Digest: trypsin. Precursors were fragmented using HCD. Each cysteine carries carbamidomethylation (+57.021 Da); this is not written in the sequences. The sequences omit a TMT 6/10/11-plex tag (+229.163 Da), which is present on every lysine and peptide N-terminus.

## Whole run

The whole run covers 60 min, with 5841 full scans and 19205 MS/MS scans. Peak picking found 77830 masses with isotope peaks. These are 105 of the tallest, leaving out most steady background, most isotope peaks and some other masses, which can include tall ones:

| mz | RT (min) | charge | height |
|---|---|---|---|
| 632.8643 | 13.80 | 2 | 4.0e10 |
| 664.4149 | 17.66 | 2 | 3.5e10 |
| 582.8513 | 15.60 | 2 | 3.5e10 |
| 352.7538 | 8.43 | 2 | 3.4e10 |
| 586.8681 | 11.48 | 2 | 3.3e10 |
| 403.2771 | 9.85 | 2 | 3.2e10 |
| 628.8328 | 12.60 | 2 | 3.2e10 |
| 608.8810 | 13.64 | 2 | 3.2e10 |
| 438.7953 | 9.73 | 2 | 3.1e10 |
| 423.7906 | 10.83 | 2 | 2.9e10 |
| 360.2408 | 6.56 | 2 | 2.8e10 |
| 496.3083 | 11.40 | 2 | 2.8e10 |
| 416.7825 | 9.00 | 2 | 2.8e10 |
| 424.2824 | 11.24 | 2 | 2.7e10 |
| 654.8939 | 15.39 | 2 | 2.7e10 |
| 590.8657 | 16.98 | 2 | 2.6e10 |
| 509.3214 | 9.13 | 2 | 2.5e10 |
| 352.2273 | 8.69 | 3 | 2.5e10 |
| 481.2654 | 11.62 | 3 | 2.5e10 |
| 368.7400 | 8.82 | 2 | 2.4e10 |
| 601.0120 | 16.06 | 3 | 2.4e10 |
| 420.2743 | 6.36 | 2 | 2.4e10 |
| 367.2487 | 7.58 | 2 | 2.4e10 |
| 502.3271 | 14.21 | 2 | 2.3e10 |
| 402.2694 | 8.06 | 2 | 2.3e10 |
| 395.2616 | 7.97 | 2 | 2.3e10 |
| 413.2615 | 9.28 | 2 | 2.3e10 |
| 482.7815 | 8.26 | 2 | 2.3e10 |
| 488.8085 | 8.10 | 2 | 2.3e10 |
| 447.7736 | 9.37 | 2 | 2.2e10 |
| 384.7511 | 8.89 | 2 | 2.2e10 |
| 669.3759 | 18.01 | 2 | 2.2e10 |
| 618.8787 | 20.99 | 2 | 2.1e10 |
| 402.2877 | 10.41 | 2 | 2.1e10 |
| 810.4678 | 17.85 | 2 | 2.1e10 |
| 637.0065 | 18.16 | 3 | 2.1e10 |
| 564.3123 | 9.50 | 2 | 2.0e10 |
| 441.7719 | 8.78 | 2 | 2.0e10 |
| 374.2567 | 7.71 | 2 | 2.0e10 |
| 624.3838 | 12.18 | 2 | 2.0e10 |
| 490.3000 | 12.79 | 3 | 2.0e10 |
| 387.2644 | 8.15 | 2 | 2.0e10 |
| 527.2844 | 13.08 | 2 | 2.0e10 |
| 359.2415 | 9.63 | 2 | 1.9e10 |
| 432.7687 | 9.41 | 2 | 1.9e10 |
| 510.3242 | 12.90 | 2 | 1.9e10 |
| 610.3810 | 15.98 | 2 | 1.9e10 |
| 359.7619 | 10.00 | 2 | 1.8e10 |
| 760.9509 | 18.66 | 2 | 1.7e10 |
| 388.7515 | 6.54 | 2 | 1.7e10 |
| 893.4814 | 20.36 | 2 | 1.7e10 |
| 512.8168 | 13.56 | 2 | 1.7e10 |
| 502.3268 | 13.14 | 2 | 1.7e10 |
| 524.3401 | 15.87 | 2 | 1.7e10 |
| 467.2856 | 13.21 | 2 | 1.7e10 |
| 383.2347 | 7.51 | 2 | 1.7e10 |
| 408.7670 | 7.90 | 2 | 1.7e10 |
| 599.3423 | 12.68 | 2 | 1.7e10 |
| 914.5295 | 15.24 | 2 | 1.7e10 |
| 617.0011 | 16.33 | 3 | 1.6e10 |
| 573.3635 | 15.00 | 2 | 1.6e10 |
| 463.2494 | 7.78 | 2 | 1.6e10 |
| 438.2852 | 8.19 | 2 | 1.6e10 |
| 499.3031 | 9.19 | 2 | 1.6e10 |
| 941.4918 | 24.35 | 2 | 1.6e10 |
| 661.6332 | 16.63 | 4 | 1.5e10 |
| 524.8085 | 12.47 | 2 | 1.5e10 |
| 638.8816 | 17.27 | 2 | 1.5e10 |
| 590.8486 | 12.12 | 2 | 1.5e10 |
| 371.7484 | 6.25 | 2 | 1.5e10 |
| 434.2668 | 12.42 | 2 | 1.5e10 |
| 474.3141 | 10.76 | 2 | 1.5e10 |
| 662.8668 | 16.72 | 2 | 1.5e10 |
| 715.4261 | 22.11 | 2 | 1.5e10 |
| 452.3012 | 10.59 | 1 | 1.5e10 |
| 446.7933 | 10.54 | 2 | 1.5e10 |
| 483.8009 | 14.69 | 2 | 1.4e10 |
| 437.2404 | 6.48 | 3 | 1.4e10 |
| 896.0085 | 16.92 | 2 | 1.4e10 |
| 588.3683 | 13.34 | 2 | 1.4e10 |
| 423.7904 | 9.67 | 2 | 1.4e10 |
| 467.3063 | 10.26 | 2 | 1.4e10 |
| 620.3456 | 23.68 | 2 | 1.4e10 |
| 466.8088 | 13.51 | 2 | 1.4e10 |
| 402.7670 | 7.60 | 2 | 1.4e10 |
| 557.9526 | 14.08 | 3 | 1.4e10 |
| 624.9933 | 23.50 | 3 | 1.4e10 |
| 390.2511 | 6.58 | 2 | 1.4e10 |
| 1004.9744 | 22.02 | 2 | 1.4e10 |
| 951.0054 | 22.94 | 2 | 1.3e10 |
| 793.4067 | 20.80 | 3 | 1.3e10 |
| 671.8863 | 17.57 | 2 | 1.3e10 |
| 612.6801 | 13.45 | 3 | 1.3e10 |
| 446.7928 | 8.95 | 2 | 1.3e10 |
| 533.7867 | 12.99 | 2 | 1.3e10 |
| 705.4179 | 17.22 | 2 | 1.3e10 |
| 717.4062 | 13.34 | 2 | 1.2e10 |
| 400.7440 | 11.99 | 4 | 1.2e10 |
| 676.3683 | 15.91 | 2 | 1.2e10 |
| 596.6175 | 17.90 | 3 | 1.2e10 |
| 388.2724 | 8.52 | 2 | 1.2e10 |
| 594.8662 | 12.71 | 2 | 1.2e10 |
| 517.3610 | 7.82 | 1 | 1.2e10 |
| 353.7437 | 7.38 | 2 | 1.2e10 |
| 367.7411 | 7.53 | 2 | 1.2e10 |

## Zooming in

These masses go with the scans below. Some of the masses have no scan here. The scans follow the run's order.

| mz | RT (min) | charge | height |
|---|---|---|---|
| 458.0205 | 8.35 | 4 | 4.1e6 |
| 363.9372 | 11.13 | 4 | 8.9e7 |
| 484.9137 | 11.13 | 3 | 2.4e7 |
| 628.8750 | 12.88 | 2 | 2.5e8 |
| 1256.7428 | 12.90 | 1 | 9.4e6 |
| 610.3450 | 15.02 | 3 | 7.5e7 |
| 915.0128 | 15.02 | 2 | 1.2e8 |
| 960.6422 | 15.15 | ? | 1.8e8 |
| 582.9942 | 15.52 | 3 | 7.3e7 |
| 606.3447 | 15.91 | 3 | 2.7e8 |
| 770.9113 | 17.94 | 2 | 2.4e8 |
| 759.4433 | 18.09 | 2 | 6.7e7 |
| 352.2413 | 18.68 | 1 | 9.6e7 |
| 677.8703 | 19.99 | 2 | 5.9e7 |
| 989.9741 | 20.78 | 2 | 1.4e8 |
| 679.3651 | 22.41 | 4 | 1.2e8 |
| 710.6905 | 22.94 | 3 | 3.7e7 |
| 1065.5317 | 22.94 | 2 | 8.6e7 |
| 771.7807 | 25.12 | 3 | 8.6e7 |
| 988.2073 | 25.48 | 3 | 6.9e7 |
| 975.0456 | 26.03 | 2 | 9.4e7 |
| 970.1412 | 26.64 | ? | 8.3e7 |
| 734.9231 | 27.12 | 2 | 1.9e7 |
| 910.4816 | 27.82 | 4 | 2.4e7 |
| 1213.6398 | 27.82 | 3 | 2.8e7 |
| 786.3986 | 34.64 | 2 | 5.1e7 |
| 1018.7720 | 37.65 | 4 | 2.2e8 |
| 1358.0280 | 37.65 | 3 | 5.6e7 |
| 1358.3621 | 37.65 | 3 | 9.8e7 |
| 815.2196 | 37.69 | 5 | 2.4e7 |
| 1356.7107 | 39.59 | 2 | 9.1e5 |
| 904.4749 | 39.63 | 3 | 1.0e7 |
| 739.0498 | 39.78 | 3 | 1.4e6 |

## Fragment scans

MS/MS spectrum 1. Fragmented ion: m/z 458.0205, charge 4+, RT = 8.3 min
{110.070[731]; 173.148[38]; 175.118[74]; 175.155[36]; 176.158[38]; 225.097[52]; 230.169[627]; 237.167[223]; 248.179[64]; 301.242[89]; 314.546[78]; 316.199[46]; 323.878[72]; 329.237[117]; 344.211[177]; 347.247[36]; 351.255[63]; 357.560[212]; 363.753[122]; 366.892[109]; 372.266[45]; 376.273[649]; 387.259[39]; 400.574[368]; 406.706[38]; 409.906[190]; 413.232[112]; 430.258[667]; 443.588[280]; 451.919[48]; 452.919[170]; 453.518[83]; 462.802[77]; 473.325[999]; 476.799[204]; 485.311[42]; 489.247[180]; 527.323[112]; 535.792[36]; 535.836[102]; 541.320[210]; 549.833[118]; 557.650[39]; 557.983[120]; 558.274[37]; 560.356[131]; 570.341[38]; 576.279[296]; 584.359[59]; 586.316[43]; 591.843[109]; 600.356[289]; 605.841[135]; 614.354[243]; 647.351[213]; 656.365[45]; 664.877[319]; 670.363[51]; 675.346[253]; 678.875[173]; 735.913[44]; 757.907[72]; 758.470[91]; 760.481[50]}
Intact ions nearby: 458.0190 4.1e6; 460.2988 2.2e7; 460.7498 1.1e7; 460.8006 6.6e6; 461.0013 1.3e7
Annotated peaks: 376.273 is y(1); 473.325 is y(2); 237.167 is y(2)++; 372.266 is b(2)++; 485.311 is b(4)++; 323.878 is b(4)+++; 549.833 is b(5)++; 366.892 is b(5)+++; 614.354 is b(6)++; 409.906 is b(6)+++; 678.875 is b(7)++; 452.919 is b(7)+++; 584.359 is y(3)-H2O; 363.753 is b(2)-NH3++; 476.799 is b(4)-NH3++; 541.320 is b(5)-NH3++; 605.841 is b(6)-NH3++; 670.363 is b(7)-NH3++; 453.518 is prec-H2O++++; 230.169 is tag ion
Candidates, best first: {"KRPEEEEPK": 0.98}

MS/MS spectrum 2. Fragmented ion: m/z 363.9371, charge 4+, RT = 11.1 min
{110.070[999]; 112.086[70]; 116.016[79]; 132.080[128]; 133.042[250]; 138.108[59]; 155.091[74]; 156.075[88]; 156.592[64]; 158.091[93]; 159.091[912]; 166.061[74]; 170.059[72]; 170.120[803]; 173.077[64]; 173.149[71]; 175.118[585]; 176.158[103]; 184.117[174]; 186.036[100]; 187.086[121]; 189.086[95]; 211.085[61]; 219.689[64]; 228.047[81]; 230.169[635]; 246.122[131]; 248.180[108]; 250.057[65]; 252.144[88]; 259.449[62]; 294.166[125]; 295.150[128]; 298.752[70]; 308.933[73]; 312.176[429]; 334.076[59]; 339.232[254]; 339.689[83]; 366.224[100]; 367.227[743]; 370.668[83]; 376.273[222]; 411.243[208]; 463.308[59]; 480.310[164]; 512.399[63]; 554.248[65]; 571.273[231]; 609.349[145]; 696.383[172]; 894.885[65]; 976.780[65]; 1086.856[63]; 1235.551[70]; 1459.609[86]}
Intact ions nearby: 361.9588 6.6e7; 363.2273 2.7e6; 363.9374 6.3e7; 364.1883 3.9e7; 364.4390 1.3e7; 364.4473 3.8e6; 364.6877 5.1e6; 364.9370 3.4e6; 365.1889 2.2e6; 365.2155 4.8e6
Annotated peaks: 175.118 is y(1); 312.176 is y(2); 156.592 is y(2)++; 411.243 is y(3); 571.273 is y(4); 367.227 is b(1); 184.117 is b(1)++; 480.310 is b(2); 609.349 is b(3); 696.383 is b(4); 158.091 is y(1)-NH3; 294.166 is y(2)-H2O; 295.150 is y(2)-NH3; 554.248 is y(4)-NH3; 370.668 is y(5)-NH3++; 339.689 is b(4)-H2O++; 339.232 is a(1); 110.070 is immonium H; 112.086 is immonium R-NH3; 133.042 is immonium C(cam); 159.091 is immonium W; 230.169 is tag ion
Candidates, best first: {"HLESWCVHR": 0.99}

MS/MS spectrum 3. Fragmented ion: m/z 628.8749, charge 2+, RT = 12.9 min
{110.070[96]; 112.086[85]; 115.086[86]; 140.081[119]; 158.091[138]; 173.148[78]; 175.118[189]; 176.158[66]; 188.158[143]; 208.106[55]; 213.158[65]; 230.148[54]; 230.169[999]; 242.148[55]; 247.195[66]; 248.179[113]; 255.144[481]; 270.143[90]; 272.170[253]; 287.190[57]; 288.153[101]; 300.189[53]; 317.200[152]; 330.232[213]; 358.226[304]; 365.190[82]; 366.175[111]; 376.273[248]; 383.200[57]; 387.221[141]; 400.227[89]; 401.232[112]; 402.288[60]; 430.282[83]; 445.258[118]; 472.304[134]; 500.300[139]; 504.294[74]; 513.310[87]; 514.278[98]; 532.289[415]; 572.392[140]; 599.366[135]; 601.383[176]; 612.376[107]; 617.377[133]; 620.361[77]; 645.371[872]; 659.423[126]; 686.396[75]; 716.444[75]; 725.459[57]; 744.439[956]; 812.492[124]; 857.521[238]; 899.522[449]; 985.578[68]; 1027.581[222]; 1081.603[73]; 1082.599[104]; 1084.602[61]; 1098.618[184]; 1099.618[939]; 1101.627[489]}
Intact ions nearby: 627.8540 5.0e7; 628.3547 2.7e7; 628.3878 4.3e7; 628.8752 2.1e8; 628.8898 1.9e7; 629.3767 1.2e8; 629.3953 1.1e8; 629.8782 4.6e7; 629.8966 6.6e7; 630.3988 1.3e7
Annotated peaks: 175.118 is y(1); 272.170 is y(2); 400.227 is y(3); 513.310 is y(4); 612.376 is y(5); 725.459 is y(6); 812.492 is y(7); 899.522 is y(8); 358.226 is b(1); 445.258 is b(2); 532.289 is b(3); 645.371 is b(4); 744.439 is b(5); 857.521 is b(6); 985.578 is b(7); 158.091 is y(1)-NH3; 255.144 is y(2)-NH3; 383.200 is y(3)-NH3; 514.278 is b(3)-H2O; 330.232 is a(1); 504.294 is a(3); 617.377 is a(4); 716.444 is a(5); 620.361 is prec-NH3++; 213.158 is int IV; 242.148 is int IQ; 270.143 is int SSI-H2O; 288.153 is int SSI; 300.189 is int SIV; 387.221 is int SSIV; 112.086 is immonium R-NH3; 230.169 is tag ion
Candidates, best first: {"QSSIVIQPR": 0.99}

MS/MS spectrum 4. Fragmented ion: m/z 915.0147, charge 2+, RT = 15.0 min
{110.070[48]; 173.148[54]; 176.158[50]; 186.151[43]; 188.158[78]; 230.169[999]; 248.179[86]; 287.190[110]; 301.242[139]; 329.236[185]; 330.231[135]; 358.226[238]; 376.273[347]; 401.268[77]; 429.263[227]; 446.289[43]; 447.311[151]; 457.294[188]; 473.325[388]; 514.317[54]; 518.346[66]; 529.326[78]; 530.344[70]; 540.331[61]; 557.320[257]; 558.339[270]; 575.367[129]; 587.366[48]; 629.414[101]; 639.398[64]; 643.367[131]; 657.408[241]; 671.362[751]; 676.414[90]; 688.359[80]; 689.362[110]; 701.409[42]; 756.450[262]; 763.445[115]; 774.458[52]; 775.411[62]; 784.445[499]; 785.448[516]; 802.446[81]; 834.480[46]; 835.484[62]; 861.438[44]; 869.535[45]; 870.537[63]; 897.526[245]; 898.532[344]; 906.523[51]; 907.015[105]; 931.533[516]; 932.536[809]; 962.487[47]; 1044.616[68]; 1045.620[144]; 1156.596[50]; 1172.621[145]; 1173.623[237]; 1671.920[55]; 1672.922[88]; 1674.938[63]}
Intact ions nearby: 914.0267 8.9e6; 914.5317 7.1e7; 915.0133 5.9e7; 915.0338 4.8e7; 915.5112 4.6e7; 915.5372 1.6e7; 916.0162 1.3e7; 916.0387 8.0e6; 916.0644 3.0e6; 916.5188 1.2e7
Annotated peaks: 376.273 is y(1); 473.325 is y(2); 587.366 is y(3); 701.409 is y(4); 861.438 is y(5); 962.487 is y(6); 1172.621 is y(8); 329.236 is b(1); 457.294 is b(2); 558.339 is b(3); 657.408 is b(4); 540.331 is b(3)-H2O; 639.398 is b(4)-H2O; 301.242 is a(1); 530.344 is a(3); 629.414 is a(4); 230.169 is tag ion
Candidates, best first: {"VQTVPLTCNNPK": 0.99}

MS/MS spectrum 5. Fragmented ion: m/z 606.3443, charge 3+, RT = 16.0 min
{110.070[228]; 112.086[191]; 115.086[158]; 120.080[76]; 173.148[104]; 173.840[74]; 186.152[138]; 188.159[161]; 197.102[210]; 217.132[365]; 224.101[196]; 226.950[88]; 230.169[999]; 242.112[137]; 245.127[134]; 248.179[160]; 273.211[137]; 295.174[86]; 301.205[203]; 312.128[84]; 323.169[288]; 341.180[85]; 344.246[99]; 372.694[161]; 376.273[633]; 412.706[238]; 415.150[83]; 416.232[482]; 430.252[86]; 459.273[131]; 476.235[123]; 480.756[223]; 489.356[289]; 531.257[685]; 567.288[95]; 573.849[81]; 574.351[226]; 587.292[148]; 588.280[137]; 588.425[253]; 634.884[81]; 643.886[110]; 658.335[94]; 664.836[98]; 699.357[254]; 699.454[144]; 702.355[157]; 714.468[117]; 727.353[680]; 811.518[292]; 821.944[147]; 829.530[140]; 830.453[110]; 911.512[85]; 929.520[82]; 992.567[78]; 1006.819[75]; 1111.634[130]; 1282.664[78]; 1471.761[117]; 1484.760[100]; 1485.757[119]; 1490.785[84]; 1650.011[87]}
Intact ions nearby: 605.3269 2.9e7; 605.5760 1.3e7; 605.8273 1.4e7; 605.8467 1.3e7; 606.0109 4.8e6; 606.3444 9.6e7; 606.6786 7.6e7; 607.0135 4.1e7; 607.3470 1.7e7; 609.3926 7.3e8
Annotated peaks: 376.273 is y(1); 489.356 is y(2); 588.425 is y(3); 829.530 is y(5); 643.886 is y(9)++; 301.205 is b(1); 416.232 is b(2); 531.257 is b(3); 588.280 is b(4); 372.694 is b(5)++; 664.836 is b(10)++; 699.454 is y(4)-NH3; 727.353 is b(5)-NH3; 412.706 is b(6)-NH3++; 273.211 is a(1); 341.180 is int P[+15.9949]QV; 112.086 is immonium R-NH3; 120.080 is immonium F; 230.169 is tag ion
Candidates, best first: {"ADDGRPFP[+15.9949]QVIK": 0.75}

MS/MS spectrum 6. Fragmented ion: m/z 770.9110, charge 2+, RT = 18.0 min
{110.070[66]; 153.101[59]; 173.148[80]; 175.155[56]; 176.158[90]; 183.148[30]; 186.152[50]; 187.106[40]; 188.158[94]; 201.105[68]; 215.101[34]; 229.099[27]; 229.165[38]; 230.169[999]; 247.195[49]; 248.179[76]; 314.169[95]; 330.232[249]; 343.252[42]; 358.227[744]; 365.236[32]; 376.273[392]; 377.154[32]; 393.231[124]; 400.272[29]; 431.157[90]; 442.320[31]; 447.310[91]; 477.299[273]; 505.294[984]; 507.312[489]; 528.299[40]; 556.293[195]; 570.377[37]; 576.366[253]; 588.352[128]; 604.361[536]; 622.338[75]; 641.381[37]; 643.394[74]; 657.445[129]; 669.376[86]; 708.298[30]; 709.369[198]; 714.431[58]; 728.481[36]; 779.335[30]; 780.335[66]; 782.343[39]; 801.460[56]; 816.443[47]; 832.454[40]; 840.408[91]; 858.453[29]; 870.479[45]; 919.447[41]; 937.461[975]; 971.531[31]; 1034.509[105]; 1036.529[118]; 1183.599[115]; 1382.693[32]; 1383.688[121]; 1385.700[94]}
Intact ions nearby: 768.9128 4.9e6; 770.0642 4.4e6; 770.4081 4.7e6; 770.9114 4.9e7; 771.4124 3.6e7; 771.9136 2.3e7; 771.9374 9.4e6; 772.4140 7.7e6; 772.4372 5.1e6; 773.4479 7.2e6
Annotated peaks: 376.273 is y(1); 507.312 is y(2); 622.338 is y(3); 709.369 is y(4); 840.408 is y(5); 937.461 is y(6); 1036.529 is y(7); 1183.599 is y(8); 358.227 is b(1); 505.294 is b(2); 604.361 is b(3); 832.454 is b(5); 1034.509 is b(7); 919.447 is y(6)-H2O; 330.232 is a(1); 477.299 is a(2); 576.366 is a(3); 201.105 is int PM-CO; 229.099 is int PM; 431.157 is int PMSD; 230.169 is tag ion
Candidates, best first: {"QFVPMSDMK": 0.99}

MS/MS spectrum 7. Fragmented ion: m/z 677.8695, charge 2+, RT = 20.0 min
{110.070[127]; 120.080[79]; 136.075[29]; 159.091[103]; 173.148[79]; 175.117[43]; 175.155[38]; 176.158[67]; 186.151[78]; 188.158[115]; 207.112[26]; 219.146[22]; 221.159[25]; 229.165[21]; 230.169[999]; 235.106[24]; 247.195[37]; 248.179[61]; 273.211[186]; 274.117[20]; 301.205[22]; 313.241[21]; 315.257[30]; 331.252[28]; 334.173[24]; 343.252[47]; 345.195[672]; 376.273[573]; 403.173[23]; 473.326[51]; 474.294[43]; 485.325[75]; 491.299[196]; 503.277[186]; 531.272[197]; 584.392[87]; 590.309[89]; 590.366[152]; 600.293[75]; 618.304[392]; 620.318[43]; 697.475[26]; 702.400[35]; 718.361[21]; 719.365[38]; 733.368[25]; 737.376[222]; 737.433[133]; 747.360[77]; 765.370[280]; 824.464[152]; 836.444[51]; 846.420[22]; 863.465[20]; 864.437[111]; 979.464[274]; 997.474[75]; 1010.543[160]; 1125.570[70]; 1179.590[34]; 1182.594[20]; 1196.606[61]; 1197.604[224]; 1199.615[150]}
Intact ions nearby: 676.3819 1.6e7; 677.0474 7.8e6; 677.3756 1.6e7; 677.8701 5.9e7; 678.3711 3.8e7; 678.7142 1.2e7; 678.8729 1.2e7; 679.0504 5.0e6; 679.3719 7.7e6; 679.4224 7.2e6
Annotated peaks: 376.273 is y(1); 491.299 is y(2); 590.366 is y(3); 737.433 is y(4); 824.464 is y(5); 1010.543 is y(6); 345.195 is b(1); 531.272 is b(2); 618.304 is b(3); 765.370 is b(4); 864.437 is b(5); 979.464 is b(6); 600.293 is b(3)-H2O; 747.360 is b(4)-H2O; 846.420 is b(5)-H2O; 503.277 is a(2); 590.309 is a(3); 737.376 is a(4); 836.444 is a(5); 207.112 is int SF-CO; 235.106 is int SF; 274.117 is int WS; 334.173 is int SFV; 120.080 is immonium F; 159.091 is immonium W; 230.169 is tag ion
Candidates, best first: {"DWSFVDK": 0.99}

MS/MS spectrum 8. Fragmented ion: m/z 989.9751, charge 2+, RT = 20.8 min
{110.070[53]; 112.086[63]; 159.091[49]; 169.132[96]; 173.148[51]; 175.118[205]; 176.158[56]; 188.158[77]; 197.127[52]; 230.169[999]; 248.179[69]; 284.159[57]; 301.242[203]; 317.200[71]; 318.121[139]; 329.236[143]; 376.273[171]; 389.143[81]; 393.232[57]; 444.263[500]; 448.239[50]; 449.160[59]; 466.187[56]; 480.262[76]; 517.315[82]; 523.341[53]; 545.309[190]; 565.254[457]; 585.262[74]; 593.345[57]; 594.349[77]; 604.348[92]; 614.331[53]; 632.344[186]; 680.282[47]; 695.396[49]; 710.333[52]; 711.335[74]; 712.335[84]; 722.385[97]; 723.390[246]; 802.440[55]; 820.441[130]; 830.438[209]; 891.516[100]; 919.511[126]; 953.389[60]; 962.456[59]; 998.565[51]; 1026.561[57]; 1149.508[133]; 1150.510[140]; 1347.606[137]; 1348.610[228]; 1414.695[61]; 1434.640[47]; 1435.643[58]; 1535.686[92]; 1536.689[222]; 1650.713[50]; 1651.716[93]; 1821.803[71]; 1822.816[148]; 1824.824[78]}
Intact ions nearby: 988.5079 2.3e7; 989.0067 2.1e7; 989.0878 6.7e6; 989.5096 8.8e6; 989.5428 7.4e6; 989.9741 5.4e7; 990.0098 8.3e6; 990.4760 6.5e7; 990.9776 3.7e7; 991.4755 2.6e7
Annotated peaks: 175.118 is y(1); 466.187 is y(3); 565.254 is y(4); 680.282 is y(5); 953.389 is y(7); 1149.508 is y(9); 1347.606 is y(11); 1434.640 is y(12); 1535.686 is y(13); 1650.713 is y(14); 329.236 is b(1); 444.263 is b(2); 545.309 is b(3); 632.344 is b(4); 830.438 is b(6); 1026.561 is b(8); 1414.695 is b(11); 318.121 is y(2)-NH3; 449.160 is y(3)-NH3; 614.331 is b(4)-H2O; 301.242 is a(1); 517.315 is a(3); 604.348 is a(4); 802.440 is a(6); 998.565 is a(8); 169.132 is int PV-CO; 197.127 is int PV; 284.159 is int PVS; 389.143 is int SWD; 585.262 is int PVSWD; 112.086 is immonium R-NH3; 159.091 is immonium W; 230.169 is tag ion; 1150.510 is y(9) iso1; 1435.643 is y(12) iso1; 1651.716 is y(14) iso1
Candidates, best first: {"VDTSPTPVSWDVMCR": 0.99}

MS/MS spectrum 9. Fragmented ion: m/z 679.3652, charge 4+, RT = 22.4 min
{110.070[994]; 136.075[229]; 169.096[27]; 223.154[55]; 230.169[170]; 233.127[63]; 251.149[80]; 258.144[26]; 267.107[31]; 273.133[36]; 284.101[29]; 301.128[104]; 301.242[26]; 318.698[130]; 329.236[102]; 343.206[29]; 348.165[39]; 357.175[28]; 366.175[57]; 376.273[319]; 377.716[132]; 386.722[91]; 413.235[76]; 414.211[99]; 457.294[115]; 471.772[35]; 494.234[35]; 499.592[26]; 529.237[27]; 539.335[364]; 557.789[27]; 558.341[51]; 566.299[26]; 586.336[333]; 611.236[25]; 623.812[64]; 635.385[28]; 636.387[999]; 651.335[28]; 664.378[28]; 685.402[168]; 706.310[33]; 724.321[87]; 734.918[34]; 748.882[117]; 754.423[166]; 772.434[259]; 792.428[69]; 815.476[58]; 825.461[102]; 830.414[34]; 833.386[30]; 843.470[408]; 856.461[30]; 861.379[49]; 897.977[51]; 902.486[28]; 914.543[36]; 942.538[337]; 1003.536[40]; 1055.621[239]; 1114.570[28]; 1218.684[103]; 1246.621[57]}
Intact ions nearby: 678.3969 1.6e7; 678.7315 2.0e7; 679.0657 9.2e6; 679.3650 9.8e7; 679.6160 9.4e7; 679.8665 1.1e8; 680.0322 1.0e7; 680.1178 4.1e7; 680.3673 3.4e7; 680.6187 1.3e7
Annotated peaks: 376.273 is y(1); 539.335 is y(2); 636.387 is y(3); 318.698 is y(3)++; 902.486 is y(5); 1003.536 is y(6); 566.299 is y(7)++; 1246.621 is y(8); 623.812 is y(8)++; 748.882 is y(10)++; 499.592 is y(10)+++; 830.414 is y(11)++; 329.236 is b(1); 457.294 is b(2); 586.336 is b(3); 685.402 is b(4); 772.434 is b(5); 843.470 is b(6); 942.538 is b(7); 1055.621 is b(8); 1218.684 is b(9); 734.918 is b(11)++; 792.428 is b(12)++; 856.461 is b(13)++; 1114.570 is y(7)-NH3; 557.789 is y(7)-NH3++; 754.423 is b(5)-H2O; 825.461 is b(6)-H2O; 897.977 is b(14)-H2O++; 301.242 is a(1); 558.341 is a(3); 815.476 is a(6); 914.543 is a(7); 223.154 is int HL-CO; 251.149 is int HL; 258.144 is int VSA; 267.107 is int EH; 273.133 is int YH-CO; 301.128 is int YH; 357.175 is int QEV; 366.175 is int HLD; 414.211 is int LYH; 494.234 is int HLDQ; 529.237 is int YHLD; 110.070 is immonium H; 136.075 is immonium Y; 230.169 is tag ion
Candidates, best first: {"VQEVSAVLYHLDQTEHPYK": 0.99}

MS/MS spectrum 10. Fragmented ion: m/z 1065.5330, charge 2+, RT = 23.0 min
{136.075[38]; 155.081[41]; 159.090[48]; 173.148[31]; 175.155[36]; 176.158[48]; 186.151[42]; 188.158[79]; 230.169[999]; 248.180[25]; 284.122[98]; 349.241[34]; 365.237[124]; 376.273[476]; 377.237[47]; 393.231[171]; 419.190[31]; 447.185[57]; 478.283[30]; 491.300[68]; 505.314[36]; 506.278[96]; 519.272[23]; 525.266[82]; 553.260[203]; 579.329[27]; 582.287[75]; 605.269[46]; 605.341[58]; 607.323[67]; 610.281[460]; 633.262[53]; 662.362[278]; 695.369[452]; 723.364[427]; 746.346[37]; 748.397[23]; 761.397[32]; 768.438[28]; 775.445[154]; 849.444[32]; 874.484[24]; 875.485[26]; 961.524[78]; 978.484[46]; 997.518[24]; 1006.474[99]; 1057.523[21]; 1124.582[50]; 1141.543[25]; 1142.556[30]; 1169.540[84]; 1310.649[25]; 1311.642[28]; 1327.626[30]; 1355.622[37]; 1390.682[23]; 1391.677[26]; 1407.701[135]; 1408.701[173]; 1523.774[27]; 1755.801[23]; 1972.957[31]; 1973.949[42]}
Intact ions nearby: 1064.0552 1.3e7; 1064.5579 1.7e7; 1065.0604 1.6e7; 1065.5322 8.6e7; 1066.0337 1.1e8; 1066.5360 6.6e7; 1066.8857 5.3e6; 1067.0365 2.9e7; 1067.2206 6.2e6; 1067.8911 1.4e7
Annotated peaks: 376.273 is y(1); 491.300 is y(2); 605.341 is y(3); 662.362 is y(4); 775.445 is y(5); 961.524 is y(6); 1124.582 is y(7); 1310.649 is y(9); 1407.701 is y(10); 393.231 is b(1); 553.260 is b(2); 610.281 is b(3); 723.364 is b(4); 1006.474 is b(7); 1169.540 is b(8); 1355.622 is b(9); 1390.682 is y(10)-NH3; 365.237 is a(1); 525.266 is a(2); 582.287 is a(3); 695.369 is a(4); 978.484 is a(7); 1141.543 is a(8); 1327.626 is a(9); 155.081 is int PG; 284.122 is int PGE; 447.185 is int PGEY; 633.262 is int PGEYW; 746.346 is int PGEYWL; 136.075 is immonium Y; 159.090 is immonium W; 230.169 is tag ion; 1142.556 is a(8) iso1; 1311.642 is y(9) iso1; 1391.677 is y(10)-NH3 iso1; 1408.701 is y(10) iso1
Candidates, best first: {"YCGLPGEYWLGNDK": 0.99}
Looks chimeric with: FETPGIMQFTNEEK, 2+, precursor 1065.05. Ions: 505.314 is y(2); 506.278 is b(2); 607.323 is b(3); 748.397 is y(4); 761.397 is b(5); 849.444 is y(5); 874.484 is b(6)

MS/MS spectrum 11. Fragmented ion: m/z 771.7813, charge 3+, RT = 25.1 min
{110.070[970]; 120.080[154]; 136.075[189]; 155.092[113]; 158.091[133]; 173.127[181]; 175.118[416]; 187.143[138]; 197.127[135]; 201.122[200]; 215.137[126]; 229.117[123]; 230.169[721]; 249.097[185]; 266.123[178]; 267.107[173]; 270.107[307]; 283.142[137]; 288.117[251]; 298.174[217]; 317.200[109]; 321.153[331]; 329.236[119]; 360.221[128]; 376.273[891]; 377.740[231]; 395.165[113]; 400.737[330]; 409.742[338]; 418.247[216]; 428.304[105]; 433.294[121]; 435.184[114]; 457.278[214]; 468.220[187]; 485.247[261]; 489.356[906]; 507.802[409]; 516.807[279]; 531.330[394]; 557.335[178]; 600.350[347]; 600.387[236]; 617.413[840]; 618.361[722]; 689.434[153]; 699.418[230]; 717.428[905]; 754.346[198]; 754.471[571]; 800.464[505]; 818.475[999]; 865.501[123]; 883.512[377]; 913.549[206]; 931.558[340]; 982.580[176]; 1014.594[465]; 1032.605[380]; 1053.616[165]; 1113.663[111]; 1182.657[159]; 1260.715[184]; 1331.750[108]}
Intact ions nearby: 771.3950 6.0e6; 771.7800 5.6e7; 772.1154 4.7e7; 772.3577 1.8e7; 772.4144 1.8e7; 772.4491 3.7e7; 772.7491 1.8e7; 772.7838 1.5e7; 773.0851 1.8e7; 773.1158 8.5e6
Annotated peaks: 376.273 is y(1); 489.356 is y(2); 617.413 is y(3); 754.471 is y(4); 377.740 is y(4)++; 883.512 is y(5); 982.580 is y(6); 1053.616 is y(7); 1182.657 is y(8); 317.200 is b(1); 418.247 is b(2); 531.330 is b(3); 618.361 is b(4); 717.428 is b(5); 818.475 is b(6); 931.558 is b(7); 1032.605 is b(8); 1260.715 is b(10); 1331.750 is b(11); 600.387 is y(3)-NH3; 865.501 is y(5)-H2O; 600.350 is b(4)-H2O; 699.418 is b(5)-H2O; 800.464 is b(6)-H2O; 913.549 is b(7)-H2O; 1014.594 is b(8)-H2O; 1113.663 is b(9)-H2O; 689.434 is a(5); 173.127 is int IS-CO; 187.143 is int TI-CO; 197.127 is int TI-H2O; 201.122 is int IS; 215.137 is int TI; 229.117 is int VE; 249.097 is int EH-H2O; 266.123 is int HQ; 267.107 is int EH; 395.165 is int EHQ; 110.070 is immonium H; 230.169 is tag ion
Candidates, best first: {"STISVTLTVEAVEHQIK": 0.99}

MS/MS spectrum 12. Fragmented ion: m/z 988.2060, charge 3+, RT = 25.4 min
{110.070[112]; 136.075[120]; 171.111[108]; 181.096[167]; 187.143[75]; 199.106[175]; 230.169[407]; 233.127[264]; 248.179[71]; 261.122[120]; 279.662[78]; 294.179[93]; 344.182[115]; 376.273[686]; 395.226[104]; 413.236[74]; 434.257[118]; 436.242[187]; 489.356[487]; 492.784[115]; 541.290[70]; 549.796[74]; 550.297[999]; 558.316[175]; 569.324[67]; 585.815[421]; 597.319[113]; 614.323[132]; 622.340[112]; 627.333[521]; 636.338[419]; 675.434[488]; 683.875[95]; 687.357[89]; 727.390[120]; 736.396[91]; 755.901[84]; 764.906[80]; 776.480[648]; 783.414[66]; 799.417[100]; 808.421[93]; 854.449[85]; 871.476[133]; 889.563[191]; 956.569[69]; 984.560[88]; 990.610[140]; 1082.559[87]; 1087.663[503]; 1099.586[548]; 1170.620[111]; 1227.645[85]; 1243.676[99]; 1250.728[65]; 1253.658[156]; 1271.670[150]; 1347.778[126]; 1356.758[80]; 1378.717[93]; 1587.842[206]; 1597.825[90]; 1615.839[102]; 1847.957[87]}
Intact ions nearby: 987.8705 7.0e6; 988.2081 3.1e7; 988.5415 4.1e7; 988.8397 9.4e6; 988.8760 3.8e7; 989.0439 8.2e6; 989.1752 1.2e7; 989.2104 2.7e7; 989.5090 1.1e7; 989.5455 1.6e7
Annotated peaks: 376.273 is y(1); 489.356 is y(2); 675.434 is y(3); 776.480 is y(4); 889.563 is y(5); 990.610 is y(6); 1087.663 is y(7); 1250.728 is y(8); 1347.778 is y(9); 558.316 is b(3); 279.662 is b(3)++; 687.357 is b(4); 344.182 is b(4)++; 871.476 is b(6); 436.242 is b(6)++; 984.560 is b(7); 492.784 is b(7)++; 1099.586 is b(8); 550.297 is b(8)++; 1170.620 is b(9); 585.815 is b(9)++; 1271.670 is b(10); 636.338 is b(10)++; 736.396 is b(12)++; 764.906 is b(13)++; 1615.839 is b(14); 808.421 is b(14)++; 541.290 is b(3)-NH3; 783.414 is b(5)-NH3; 854.449 is b(6)-NH3; 1082.559 is b(8)-NH3; 1253.658 is b(10)-H2O; 627.333 is b(10)-H2O++; 683.875 is b(11)-H2O++; 727.390 is b(12)-H2O++; 755.901 is b(13)-H2O++; 1597.825 is b(14)-H2O; 799.417 is b(14)-H2O++; 956.569 is a(7); 1243.676 is a(10); 1587.842 is a(14); 171.111 is int PT-CO; 181.096 is int PT-H2O; 199.106 is int PT; 233.127 is int PY-CO; 261.122 is int PY; 413.236 is int IALD; 136.075 is immonium Y; 230.169 is tag ion
Candidates, best first: {"RGDEIALDATISGSPYPTITWIK": 0.99}

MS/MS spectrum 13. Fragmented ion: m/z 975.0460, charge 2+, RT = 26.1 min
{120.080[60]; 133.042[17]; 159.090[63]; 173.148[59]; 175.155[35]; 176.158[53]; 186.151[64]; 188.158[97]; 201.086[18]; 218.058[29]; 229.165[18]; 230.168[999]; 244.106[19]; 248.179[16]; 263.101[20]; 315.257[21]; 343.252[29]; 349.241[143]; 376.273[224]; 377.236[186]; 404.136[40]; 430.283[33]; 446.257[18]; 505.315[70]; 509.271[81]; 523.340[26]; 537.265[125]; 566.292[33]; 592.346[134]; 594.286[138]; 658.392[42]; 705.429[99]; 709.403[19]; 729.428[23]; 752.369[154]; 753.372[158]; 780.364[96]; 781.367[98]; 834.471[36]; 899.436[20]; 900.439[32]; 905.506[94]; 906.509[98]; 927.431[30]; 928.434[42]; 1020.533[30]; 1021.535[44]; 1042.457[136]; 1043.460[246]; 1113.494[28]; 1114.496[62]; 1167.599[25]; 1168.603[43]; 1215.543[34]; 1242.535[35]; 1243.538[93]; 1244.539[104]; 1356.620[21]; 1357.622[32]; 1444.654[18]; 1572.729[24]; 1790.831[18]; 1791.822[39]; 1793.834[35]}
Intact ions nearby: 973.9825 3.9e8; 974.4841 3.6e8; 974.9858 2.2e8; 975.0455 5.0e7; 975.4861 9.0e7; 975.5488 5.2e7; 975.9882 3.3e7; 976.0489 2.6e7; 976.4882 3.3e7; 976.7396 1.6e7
Annotated peaks: no assignments
Candidates, best first: unidentified

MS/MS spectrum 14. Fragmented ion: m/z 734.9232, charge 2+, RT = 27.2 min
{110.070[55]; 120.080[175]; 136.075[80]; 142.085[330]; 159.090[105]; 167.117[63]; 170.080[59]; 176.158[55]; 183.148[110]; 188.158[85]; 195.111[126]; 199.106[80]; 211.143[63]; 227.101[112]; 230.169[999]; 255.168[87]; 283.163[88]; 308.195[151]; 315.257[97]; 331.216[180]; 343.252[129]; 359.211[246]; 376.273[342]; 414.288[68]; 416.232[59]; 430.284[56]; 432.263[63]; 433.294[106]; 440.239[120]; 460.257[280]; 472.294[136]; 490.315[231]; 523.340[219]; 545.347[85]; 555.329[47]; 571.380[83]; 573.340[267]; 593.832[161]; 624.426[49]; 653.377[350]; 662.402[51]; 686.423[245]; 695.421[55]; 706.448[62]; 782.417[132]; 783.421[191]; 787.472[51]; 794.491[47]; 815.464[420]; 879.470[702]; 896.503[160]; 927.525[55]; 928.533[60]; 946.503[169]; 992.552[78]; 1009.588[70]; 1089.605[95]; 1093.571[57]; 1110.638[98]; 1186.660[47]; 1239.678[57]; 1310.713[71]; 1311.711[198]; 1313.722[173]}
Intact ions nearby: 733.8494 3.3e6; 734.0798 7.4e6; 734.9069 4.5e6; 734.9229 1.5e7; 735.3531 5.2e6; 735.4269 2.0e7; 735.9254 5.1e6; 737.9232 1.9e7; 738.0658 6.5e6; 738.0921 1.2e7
Annotated peaks: 376.273 is y(1); 523.340 is y(2); 783.421 is y(4); 896.503 is y(5); 1009.588 is y(6); 1110.638 is y(7); 359.211 is b(1); 460.257 is b(2); 573.340 is b(3); 686.423 is b(4); 815.464 is b(5); 946.503 is b(6); 1093.571 is b(7); 879.470 is y(5)-NH3; 440.239 is y(5)-NH3++; 992.552 is y(6)-NH3; 555.329 is b(3)-H2O; 331.216 is a(1); 432.263 is a(2); 545.347 is a(3); 787.472 is a(5); 120.080 is immonium F; 230.169 is tag ion
Candidates, best first: {"ETLLEMFK": 0.99}

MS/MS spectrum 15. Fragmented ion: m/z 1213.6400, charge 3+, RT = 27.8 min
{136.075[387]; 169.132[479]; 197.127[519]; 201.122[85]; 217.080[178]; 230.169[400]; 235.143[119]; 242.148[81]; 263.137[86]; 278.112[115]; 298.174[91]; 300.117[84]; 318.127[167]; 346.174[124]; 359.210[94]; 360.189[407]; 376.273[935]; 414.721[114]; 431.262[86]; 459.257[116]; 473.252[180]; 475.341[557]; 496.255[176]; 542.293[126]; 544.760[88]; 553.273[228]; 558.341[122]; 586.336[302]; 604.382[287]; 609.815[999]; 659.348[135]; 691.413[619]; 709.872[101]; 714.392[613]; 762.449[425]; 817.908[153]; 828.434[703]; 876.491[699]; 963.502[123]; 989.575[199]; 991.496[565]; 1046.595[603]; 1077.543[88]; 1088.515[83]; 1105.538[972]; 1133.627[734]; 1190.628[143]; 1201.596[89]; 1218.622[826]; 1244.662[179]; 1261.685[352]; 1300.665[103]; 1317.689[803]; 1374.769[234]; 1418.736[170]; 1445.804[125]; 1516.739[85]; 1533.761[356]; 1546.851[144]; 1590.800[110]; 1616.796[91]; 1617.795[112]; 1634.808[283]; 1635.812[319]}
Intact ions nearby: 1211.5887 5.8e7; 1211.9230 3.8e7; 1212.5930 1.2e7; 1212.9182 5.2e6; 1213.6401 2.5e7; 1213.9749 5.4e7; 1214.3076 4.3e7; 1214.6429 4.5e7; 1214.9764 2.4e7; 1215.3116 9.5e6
Annotated peaks: 376.273 is y(1); 475.341 is y(2); 604.382 is y(3); 691.413 is y(4); 762.449 is y(5); 876.491 is y(6); 989.575 is y(7); 1046.595 is y(8); 1133.627 is y(9); 1261.685 is y(10); 1374.769 is y(11); 1445.804 is y(12); 1546.851 is y(13); 359.210 is b(1); 473.252 is b(2); 586.336 is b(3); 714.392 is b(4); 828.434 is b(5); 991.496 is b(6); 1105.538 is b(7); 1218.622 is b(8); 1317.689 is b(9); 1418.736 is b(10); 1533.761 is b(11); 1634.808 is b(12); 1244.662 is y(10)-NH3; 1088.515 is b(7)-NH3; 1201.596 is b(8)-NH3; 1300.665 is b(9)-NH3; 1516.739 is b(11)-NH3; 1616.796 is b(12)-H2O; 1617.795 is b(12)-NH3; 558.341 is a(3); 963.502 is a(6); 1077.543 is a(7); 1190.628 is a(8); 169.132 is int PV-CO; 197.127 is int PV; 201.122 is int VT; 217.080 is int TD; 235.143 is int VY-CO; 242.148 is int LQ; 263.137 is int VY; 278.112 is int NY; 298.174 is int TPV; 300.117 is int TDT-H2O; 318.127 is int TDT; 360.189 is int PVY; 459.257 is int PVYV; 136.075 is immonium Y; 230.169 is tag ion; 1635.812 is b(12) iso1
Candidates, best first: {"ENLQNYNLVTDTPVYVTALQSGINASEVK": 0.99}

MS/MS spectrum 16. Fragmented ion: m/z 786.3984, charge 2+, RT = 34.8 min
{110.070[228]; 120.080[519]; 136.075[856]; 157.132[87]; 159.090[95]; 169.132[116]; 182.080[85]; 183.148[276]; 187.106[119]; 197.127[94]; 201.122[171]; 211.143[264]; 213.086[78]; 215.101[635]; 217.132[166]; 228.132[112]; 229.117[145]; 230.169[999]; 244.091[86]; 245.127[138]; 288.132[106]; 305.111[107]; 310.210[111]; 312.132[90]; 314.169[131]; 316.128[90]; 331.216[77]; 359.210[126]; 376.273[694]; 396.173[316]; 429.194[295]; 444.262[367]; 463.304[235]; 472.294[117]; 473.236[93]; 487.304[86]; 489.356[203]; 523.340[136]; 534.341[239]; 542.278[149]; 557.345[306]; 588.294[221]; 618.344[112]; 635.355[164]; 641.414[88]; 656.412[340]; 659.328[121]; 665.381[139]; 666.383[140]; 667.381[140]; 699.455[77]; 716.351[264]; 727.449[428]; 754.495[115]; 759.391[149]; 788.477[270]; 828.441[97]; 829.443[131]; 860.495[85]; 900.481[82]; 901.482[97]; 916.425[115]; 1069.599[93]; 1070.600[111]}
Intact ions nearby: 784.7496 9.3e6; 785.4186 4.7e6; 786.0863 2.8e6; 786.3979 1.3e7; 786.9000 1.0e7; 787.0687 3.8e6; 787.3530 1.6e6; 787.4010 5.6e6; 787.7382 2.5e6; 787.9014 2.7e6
Annotated peaks: no assignments
Candidates, best first: no confident match

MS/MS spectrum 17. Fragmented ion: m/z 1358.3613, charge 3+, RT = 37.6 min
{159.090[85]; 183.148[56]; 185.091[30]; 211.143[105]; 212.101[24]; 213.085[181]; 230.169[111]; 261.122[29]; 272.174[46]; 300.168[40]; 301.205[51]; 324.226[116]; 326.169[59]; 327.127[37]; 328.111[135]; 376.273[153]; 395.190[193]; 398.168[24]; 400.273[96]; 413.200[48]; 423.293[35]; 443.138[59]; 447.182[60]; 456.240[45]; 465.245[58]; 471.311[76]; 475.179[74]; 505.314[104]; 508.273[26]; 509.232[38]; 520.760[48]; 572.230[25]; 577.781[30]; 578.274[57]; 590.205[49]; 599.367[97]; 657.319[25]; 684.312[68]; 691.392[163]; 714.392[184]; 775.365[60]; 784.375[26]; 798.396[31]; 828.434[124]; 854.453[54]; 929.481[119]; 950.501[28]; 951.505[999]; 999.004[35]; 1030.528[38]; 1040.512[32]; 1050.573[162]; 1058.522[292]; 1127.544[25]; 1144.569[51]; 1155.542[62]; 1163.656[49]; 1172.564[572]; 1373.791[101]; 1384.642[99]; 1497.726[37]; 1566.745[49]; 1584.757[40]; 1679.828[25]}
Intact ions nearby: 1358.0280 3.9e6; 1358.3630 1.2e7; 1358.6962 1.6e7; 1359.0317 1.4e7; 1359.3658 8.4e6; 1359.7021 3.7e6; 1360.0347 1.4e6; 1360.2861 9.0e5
Annotated peaks: 376.273 is y(1); 505.314 is y(2); 691.392 is y(3); 854.453 is y(4); 951.505 is y(5); 1050.573 is y(6); 1163.656 is y(7); 1373.791 is y(9); 301.205 is b(1); 400.273 is b(2); 471.311 is b(3); 599.367 is b(4); 714.392 is b(5); 828.434 is b(6); 929.481 is b(7); 1058.522 is b(8); 1172.564 is b(9); 1384.642 is b(11); 1497.726 is b(12); 1584.757 is b(13); 1040.512 is b(8)-H2O; 1155.542 is b(9)-NH3; 1566.745 is b(13)-H2O; 1030.528 is a(8); 1144.569 is a(9); 183.148 is int PL-CO; 185.091 is int PD-CO; 211.143 is int PL; 212.101 is int NP; 213.085 is int PD; 261.122 is int PY; 272.174 is int IW-CO; 300.168 is int IW; 324.226 is int PLL; 326.169 is int PDL; 327.127 is int NPD; 328.111 is int DPD; 413.200 is int PDLS; 423.293 is int PLLV; 443.138 is int DPDD; 475.179 is int PDDF; 572.230 is int PDDFP; 159.090 is immonium W; 230.169 is tag ion
Candidates, best first: {"AVAQDNTENPDLSIIWIDPDDFPLLVPYWEK with an M+1 precursor": 0.99}

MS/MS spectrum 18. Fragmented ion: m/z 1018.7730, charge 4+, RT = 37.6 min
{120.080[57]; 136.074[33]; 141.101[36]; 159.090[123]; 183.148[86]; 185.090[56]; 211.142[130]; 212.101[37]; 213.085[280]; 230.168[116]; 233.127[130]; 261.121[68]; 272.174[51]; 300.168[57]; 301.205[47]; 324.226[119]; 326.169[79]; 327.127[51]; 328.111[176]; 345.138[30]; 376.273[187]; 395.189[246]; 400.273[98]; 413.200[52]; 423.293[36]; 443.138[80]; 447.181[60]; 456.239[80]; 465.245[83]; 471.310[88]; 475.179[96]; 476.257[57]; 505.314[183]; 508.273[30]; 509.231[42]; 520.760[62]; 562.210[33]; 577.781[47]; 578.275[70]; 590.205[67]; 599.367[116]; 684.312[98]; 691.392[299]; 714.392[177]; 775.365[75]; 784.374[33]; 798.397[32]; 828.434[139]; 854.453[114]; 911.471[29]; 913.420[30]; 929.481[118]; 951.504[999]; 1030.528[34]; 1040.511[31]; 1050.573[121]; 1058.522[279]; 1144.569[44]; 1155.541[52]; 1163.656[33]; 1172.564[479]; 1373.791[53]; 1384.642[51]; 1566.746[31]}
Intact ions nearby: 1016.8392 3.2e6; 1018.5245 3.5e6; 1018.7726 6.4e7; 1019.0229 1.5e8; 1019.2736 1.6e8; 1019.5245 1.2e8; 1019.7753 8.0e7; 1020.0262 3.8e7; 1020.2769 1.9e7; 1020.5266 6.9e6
Annotated peaks: 376.273 is y(1); 505.314 is y(2); 691.392 is y(3); 854.453 is y(4); 951.504 is y(5); 476.257 is y(5)++; 1050.573 is y(6); 1163.656 is y(7); 1373.791 is y(9); 301.205 is b(1); 400.273 is b(2); 471.310 is b(3); 599.367 is b(4); 714.392 is b(5); 828.434 is b(6); 929.481 is b(7); 1058.522 is b(8); 1172.564 is b(9); 1384.642 is b(11); 911.471 is b(7)-H2O; 1040.511 is b(8)-H2O; 1155.541 is b(9)-NH3; 1566.746 is b(13)-H2O; 1030.528 is a(8); 1144.569 is a(9); 183.148 is int PL-CO; 185.090 is int PD-CO; 211.142 is int PL; 212.101 is int NP; 213.085 is int PD; 233.127 is int PY-CO; 261.121 is int PY; 272.174 is int IW-CO; 300.168 is int IW; 324.226 is int PLL; 326.169 is int PDL; 327.127 is int NPD; 328.111 is int DPD; 345.138 is int NTE; 413.200 is int PDLS; 423.293 is int PLLV; 443.138 is int DPDD; 475.179 is int PDDF; 120.080 is immonium F; 136.074 is immonium Y; 159.090 is immonium W; 230.168 is tag ion
Candidates, best first: {"AVAQDNTENPDLSIIWIDPDDFPLLVPYWEK": 0.99}

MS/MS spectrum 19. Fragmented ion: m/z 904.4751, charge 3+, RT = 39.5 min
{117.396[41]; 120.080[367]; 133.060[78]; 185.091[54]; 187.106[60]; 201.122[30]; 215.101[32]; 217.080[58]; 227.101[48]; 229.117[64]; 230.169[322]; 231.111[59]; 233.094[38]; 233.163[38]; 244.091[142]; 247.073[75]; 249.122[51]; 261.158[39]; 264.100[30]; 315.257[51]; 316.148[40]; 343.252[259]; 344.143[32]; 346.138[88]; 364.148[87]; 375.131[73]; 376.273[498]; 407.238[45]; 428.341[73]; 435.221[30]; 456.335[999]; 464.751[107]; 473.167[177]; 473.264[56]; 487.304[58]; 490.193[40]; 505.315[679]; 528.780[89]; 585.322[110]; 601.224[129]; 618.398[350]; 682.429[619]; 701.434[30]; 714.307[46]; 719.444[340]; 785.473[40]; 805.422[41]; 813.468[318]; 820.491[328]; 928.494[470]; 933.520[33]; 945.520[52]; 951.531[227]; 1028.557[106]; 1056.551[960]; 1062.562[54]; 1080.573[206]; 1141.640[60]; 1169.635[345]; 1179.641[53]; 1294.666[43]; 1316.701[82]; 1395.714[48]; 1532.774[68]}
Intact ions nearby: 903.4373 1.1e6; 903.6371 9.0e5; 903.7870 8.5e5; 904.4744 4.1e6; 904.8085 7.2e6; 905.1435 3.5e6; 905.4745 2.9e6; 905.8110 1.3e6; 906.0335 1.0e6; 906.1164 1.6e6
Annotated peaks: 376.273 is y(1); 505.315 is y(2); 618.398 is y(3); 719.444 is y(4); 820.491 is y(5); 951.531 is y(6); 1080.573 is y(7); 1179.641 is y(8); 1294.666 is y(9); 1395.714 is y(10); 343.252 is b(1); 456.335 is b(2); 682.429 is b(4); 813.468 is b(5); 928.494 is b(6); 1056.551 is b(7); 1169.635 is b(8); 1316.701 is b(9); 1532.774 is b(11); 487.304 is y(2)-H2O; 701.434 is y(4)-H2O; 933.520 is y(6)-H2O; 1062.562 is y(7)-H2O; 315.257 is a(1); 428.341 is a(2); 785.473 is a(5); 1028.557 is a(7); 1141.640 is a(8); 187.106 is int DV-CO; 201.122 is int VE-CO; 215.101 is int DV; 217.080 is int TD; 227.101 is int PE; 229.117 is int VE; 231.111 is int FT-H2O; 233.094 is int MT; 233.163 is int IF-CO; 244.091 is int DQ; 247.073 is int MD; 249.122 is int FT; 261.158 is int IF; 316.148 is int TDV; 344.143 is int DVE; 346.138 is int FTD-H2O; 364.148 is int FTD; 375.131 is int MDQ; 473.167 is int PEMD; 601.224 is int PEMDQ; 714.307 is int PEMDQI; 120.080 is immonium F; 230.169 is tag ion
Candidates, best first: {"LIPEMDQIFTDVEMTTLEK": 0.99}

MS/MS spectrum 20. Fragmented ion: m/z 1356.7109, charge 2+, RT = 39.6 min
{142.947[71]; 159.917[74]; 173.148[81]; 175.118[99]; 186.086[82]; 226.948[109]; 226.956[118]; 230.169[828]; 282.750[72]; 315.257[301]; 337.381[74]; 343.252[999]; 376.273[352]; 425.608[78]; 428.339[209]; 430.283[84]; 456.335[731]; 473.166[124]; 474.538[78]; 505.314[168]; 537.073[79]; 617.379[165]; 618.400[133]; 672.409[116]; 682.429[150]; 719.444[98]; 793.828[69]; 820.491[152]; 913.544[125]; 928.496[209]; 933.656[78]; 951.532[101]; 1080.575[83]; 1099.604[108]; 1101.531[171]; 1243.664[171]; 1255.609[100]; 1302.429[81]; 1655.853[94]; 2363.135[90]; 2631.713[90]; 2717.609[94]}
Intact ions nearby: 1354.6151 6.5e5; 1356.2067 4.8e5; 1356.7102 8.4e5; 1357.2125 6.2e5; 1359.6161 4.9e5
Annotated peaks: 376.273 is y(1); 505.314 is y(2); 618.400 is y(3); 719.444 is y(4); 820.491 is y(5); 951.532 is y(6); 1080.575 is y(7); 1655.853 is y(12); 343.252 is b(1); 456.335 is b(2); 682.429 is b(4); 928.496 is b(6); 315.257 is a(1); 428.339 is a(2); 473.166 is int PEMD; 230.169 is tag ion
Candidates, best first: {"LIPEMDQVFTEVEMTTLEK with an M+1 precursor": 0.55, "LIPEMDQIFTDVEMTTLEK with an M+1 precursor": 0.35}
More than one peptide fits the precursor and some of the fragments.

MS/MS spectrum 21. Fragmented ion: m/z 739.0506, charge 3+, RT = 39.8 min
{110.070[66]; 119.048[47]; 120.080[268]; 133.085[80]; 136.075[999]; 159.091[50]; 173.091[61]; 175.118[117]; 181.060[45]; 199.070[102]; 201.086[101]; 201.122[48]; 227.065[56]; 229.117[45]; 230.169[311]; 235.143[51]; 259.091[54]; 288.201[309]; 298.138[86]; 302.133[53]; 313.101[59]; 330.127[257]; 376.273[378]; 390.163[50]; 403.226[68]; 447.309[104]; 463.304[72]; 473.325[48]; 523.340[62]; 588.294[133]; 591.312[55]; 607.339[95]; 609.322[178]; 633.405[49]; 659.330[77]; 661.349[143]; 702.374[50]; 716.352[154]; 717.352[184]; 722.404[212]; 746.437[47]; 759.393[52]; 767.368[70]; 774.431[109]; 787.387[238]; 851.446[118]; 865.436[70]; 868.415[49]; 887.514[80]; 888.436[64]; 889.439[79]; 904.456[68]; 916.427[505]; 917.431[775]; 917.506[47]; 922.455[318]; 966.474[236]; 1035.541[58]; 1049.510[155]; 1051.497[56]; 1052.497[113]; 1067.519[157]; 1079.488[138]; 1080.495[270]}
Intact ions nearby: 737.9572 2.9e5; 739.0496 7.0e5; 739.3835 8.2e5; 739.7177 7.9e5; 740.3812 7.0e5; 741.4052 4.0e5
Annotated peaks: 175.118 is y(1); 288.201 is y(2); 403.226 is y(3); 702.374 is y(6); 865.436 is y(7); 922.455 is y(8); 1035.541 is y(9); 609.322 is b(3); 722.404 is b(4); 851.446 is b(5); 966.474 is b(6); 1067.519 is b(7); 591.312 is b(3)-H2O; 1049.510 is b(7)-H2O; 120.080 is immonium F; 136.075 is immonium Y; 230.169 is tag ion
Candidates, best first: {"MFTLEDTLLGYIADDLR": 0.99}

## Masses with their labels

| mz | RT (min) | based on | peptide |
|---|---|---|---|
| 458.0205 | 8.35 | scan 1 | KRPEEEEPK |
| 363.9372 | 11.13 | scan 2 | HLESWCVHR |
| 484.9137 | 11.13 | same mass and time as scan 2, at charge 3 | HLESWCVHR |
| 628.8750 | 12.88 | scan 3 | QSSIVIQPR |
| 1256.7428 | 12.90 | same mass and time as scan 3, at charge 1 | QSSIVIQPR |
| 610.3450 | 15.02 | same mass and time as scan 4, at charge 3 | VQTVPLTCNNPK |
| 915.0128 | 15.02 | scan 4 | VQTVPLTCNNPK |
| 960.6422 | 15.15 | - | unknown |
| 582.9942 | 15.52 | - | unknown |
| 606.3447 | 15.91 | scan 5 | ADDGRPFP[+15.9949]QVIK (uncertain) |
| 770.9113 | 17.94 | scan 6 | QFVPMSDMK |
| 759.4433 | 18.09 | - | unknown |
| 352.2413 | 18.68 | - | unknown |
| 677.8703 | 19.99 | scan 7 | DWSFVDK |
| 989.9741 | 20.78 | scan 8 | VDTSPTPVSWDVMCR |
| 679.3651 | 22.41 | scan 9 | VQEVSAVLYHLDQTEHPYK |
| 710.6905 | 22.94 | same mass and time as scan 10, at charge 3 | YCGLPGEYWLGNDK |
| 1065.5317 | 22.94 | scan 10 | YCGLPGEYWLGNDK |
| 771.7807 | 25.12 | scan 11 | STISVTLTVEAVEHQIK |
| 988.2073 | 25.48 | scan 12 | RGDEIALDATISGSPYPTITWIK |
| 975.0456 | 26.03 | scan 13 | unknown |
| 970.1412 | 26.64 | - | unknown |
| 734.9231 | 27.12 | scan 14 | ETLLEMFK |
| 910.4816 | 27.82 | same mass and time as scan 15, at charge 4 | ENLQNYNLVTDTPVYVTALQSGINASEVK |
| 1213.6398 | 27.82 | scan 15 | ENLQNYNLVTDTPVYVTALQSGINASEVK |
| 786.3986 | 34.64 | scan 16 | unknown |
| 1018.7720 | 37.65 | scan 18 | AVAQDNTENPDLSIIWIDPDDFPLLVPYWEK |
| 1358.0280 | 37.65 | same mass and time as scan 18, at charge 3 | AVAQDNTENPDLSIIWIDPDDFPLLVPYWEK |
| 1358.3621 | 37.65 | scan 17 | AVAQDNTENPDLSIIWIDPDDFPLLVPYWEK with an M+1 precursor |
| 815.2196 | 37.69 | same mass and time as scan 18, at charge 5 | AVAQDNTENPDLSIIWIDPDDFPLLVPYWEK |
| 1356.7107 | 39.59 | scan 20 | LIPEMDQVFTEVEMTTLEK with an M+1 precursor (uncertain) |
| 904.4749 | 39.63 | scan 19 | LIPEMDQIFTDVEMTTLEK |
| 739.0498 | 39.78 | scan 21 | MFTLEDTLLGYIADDLR |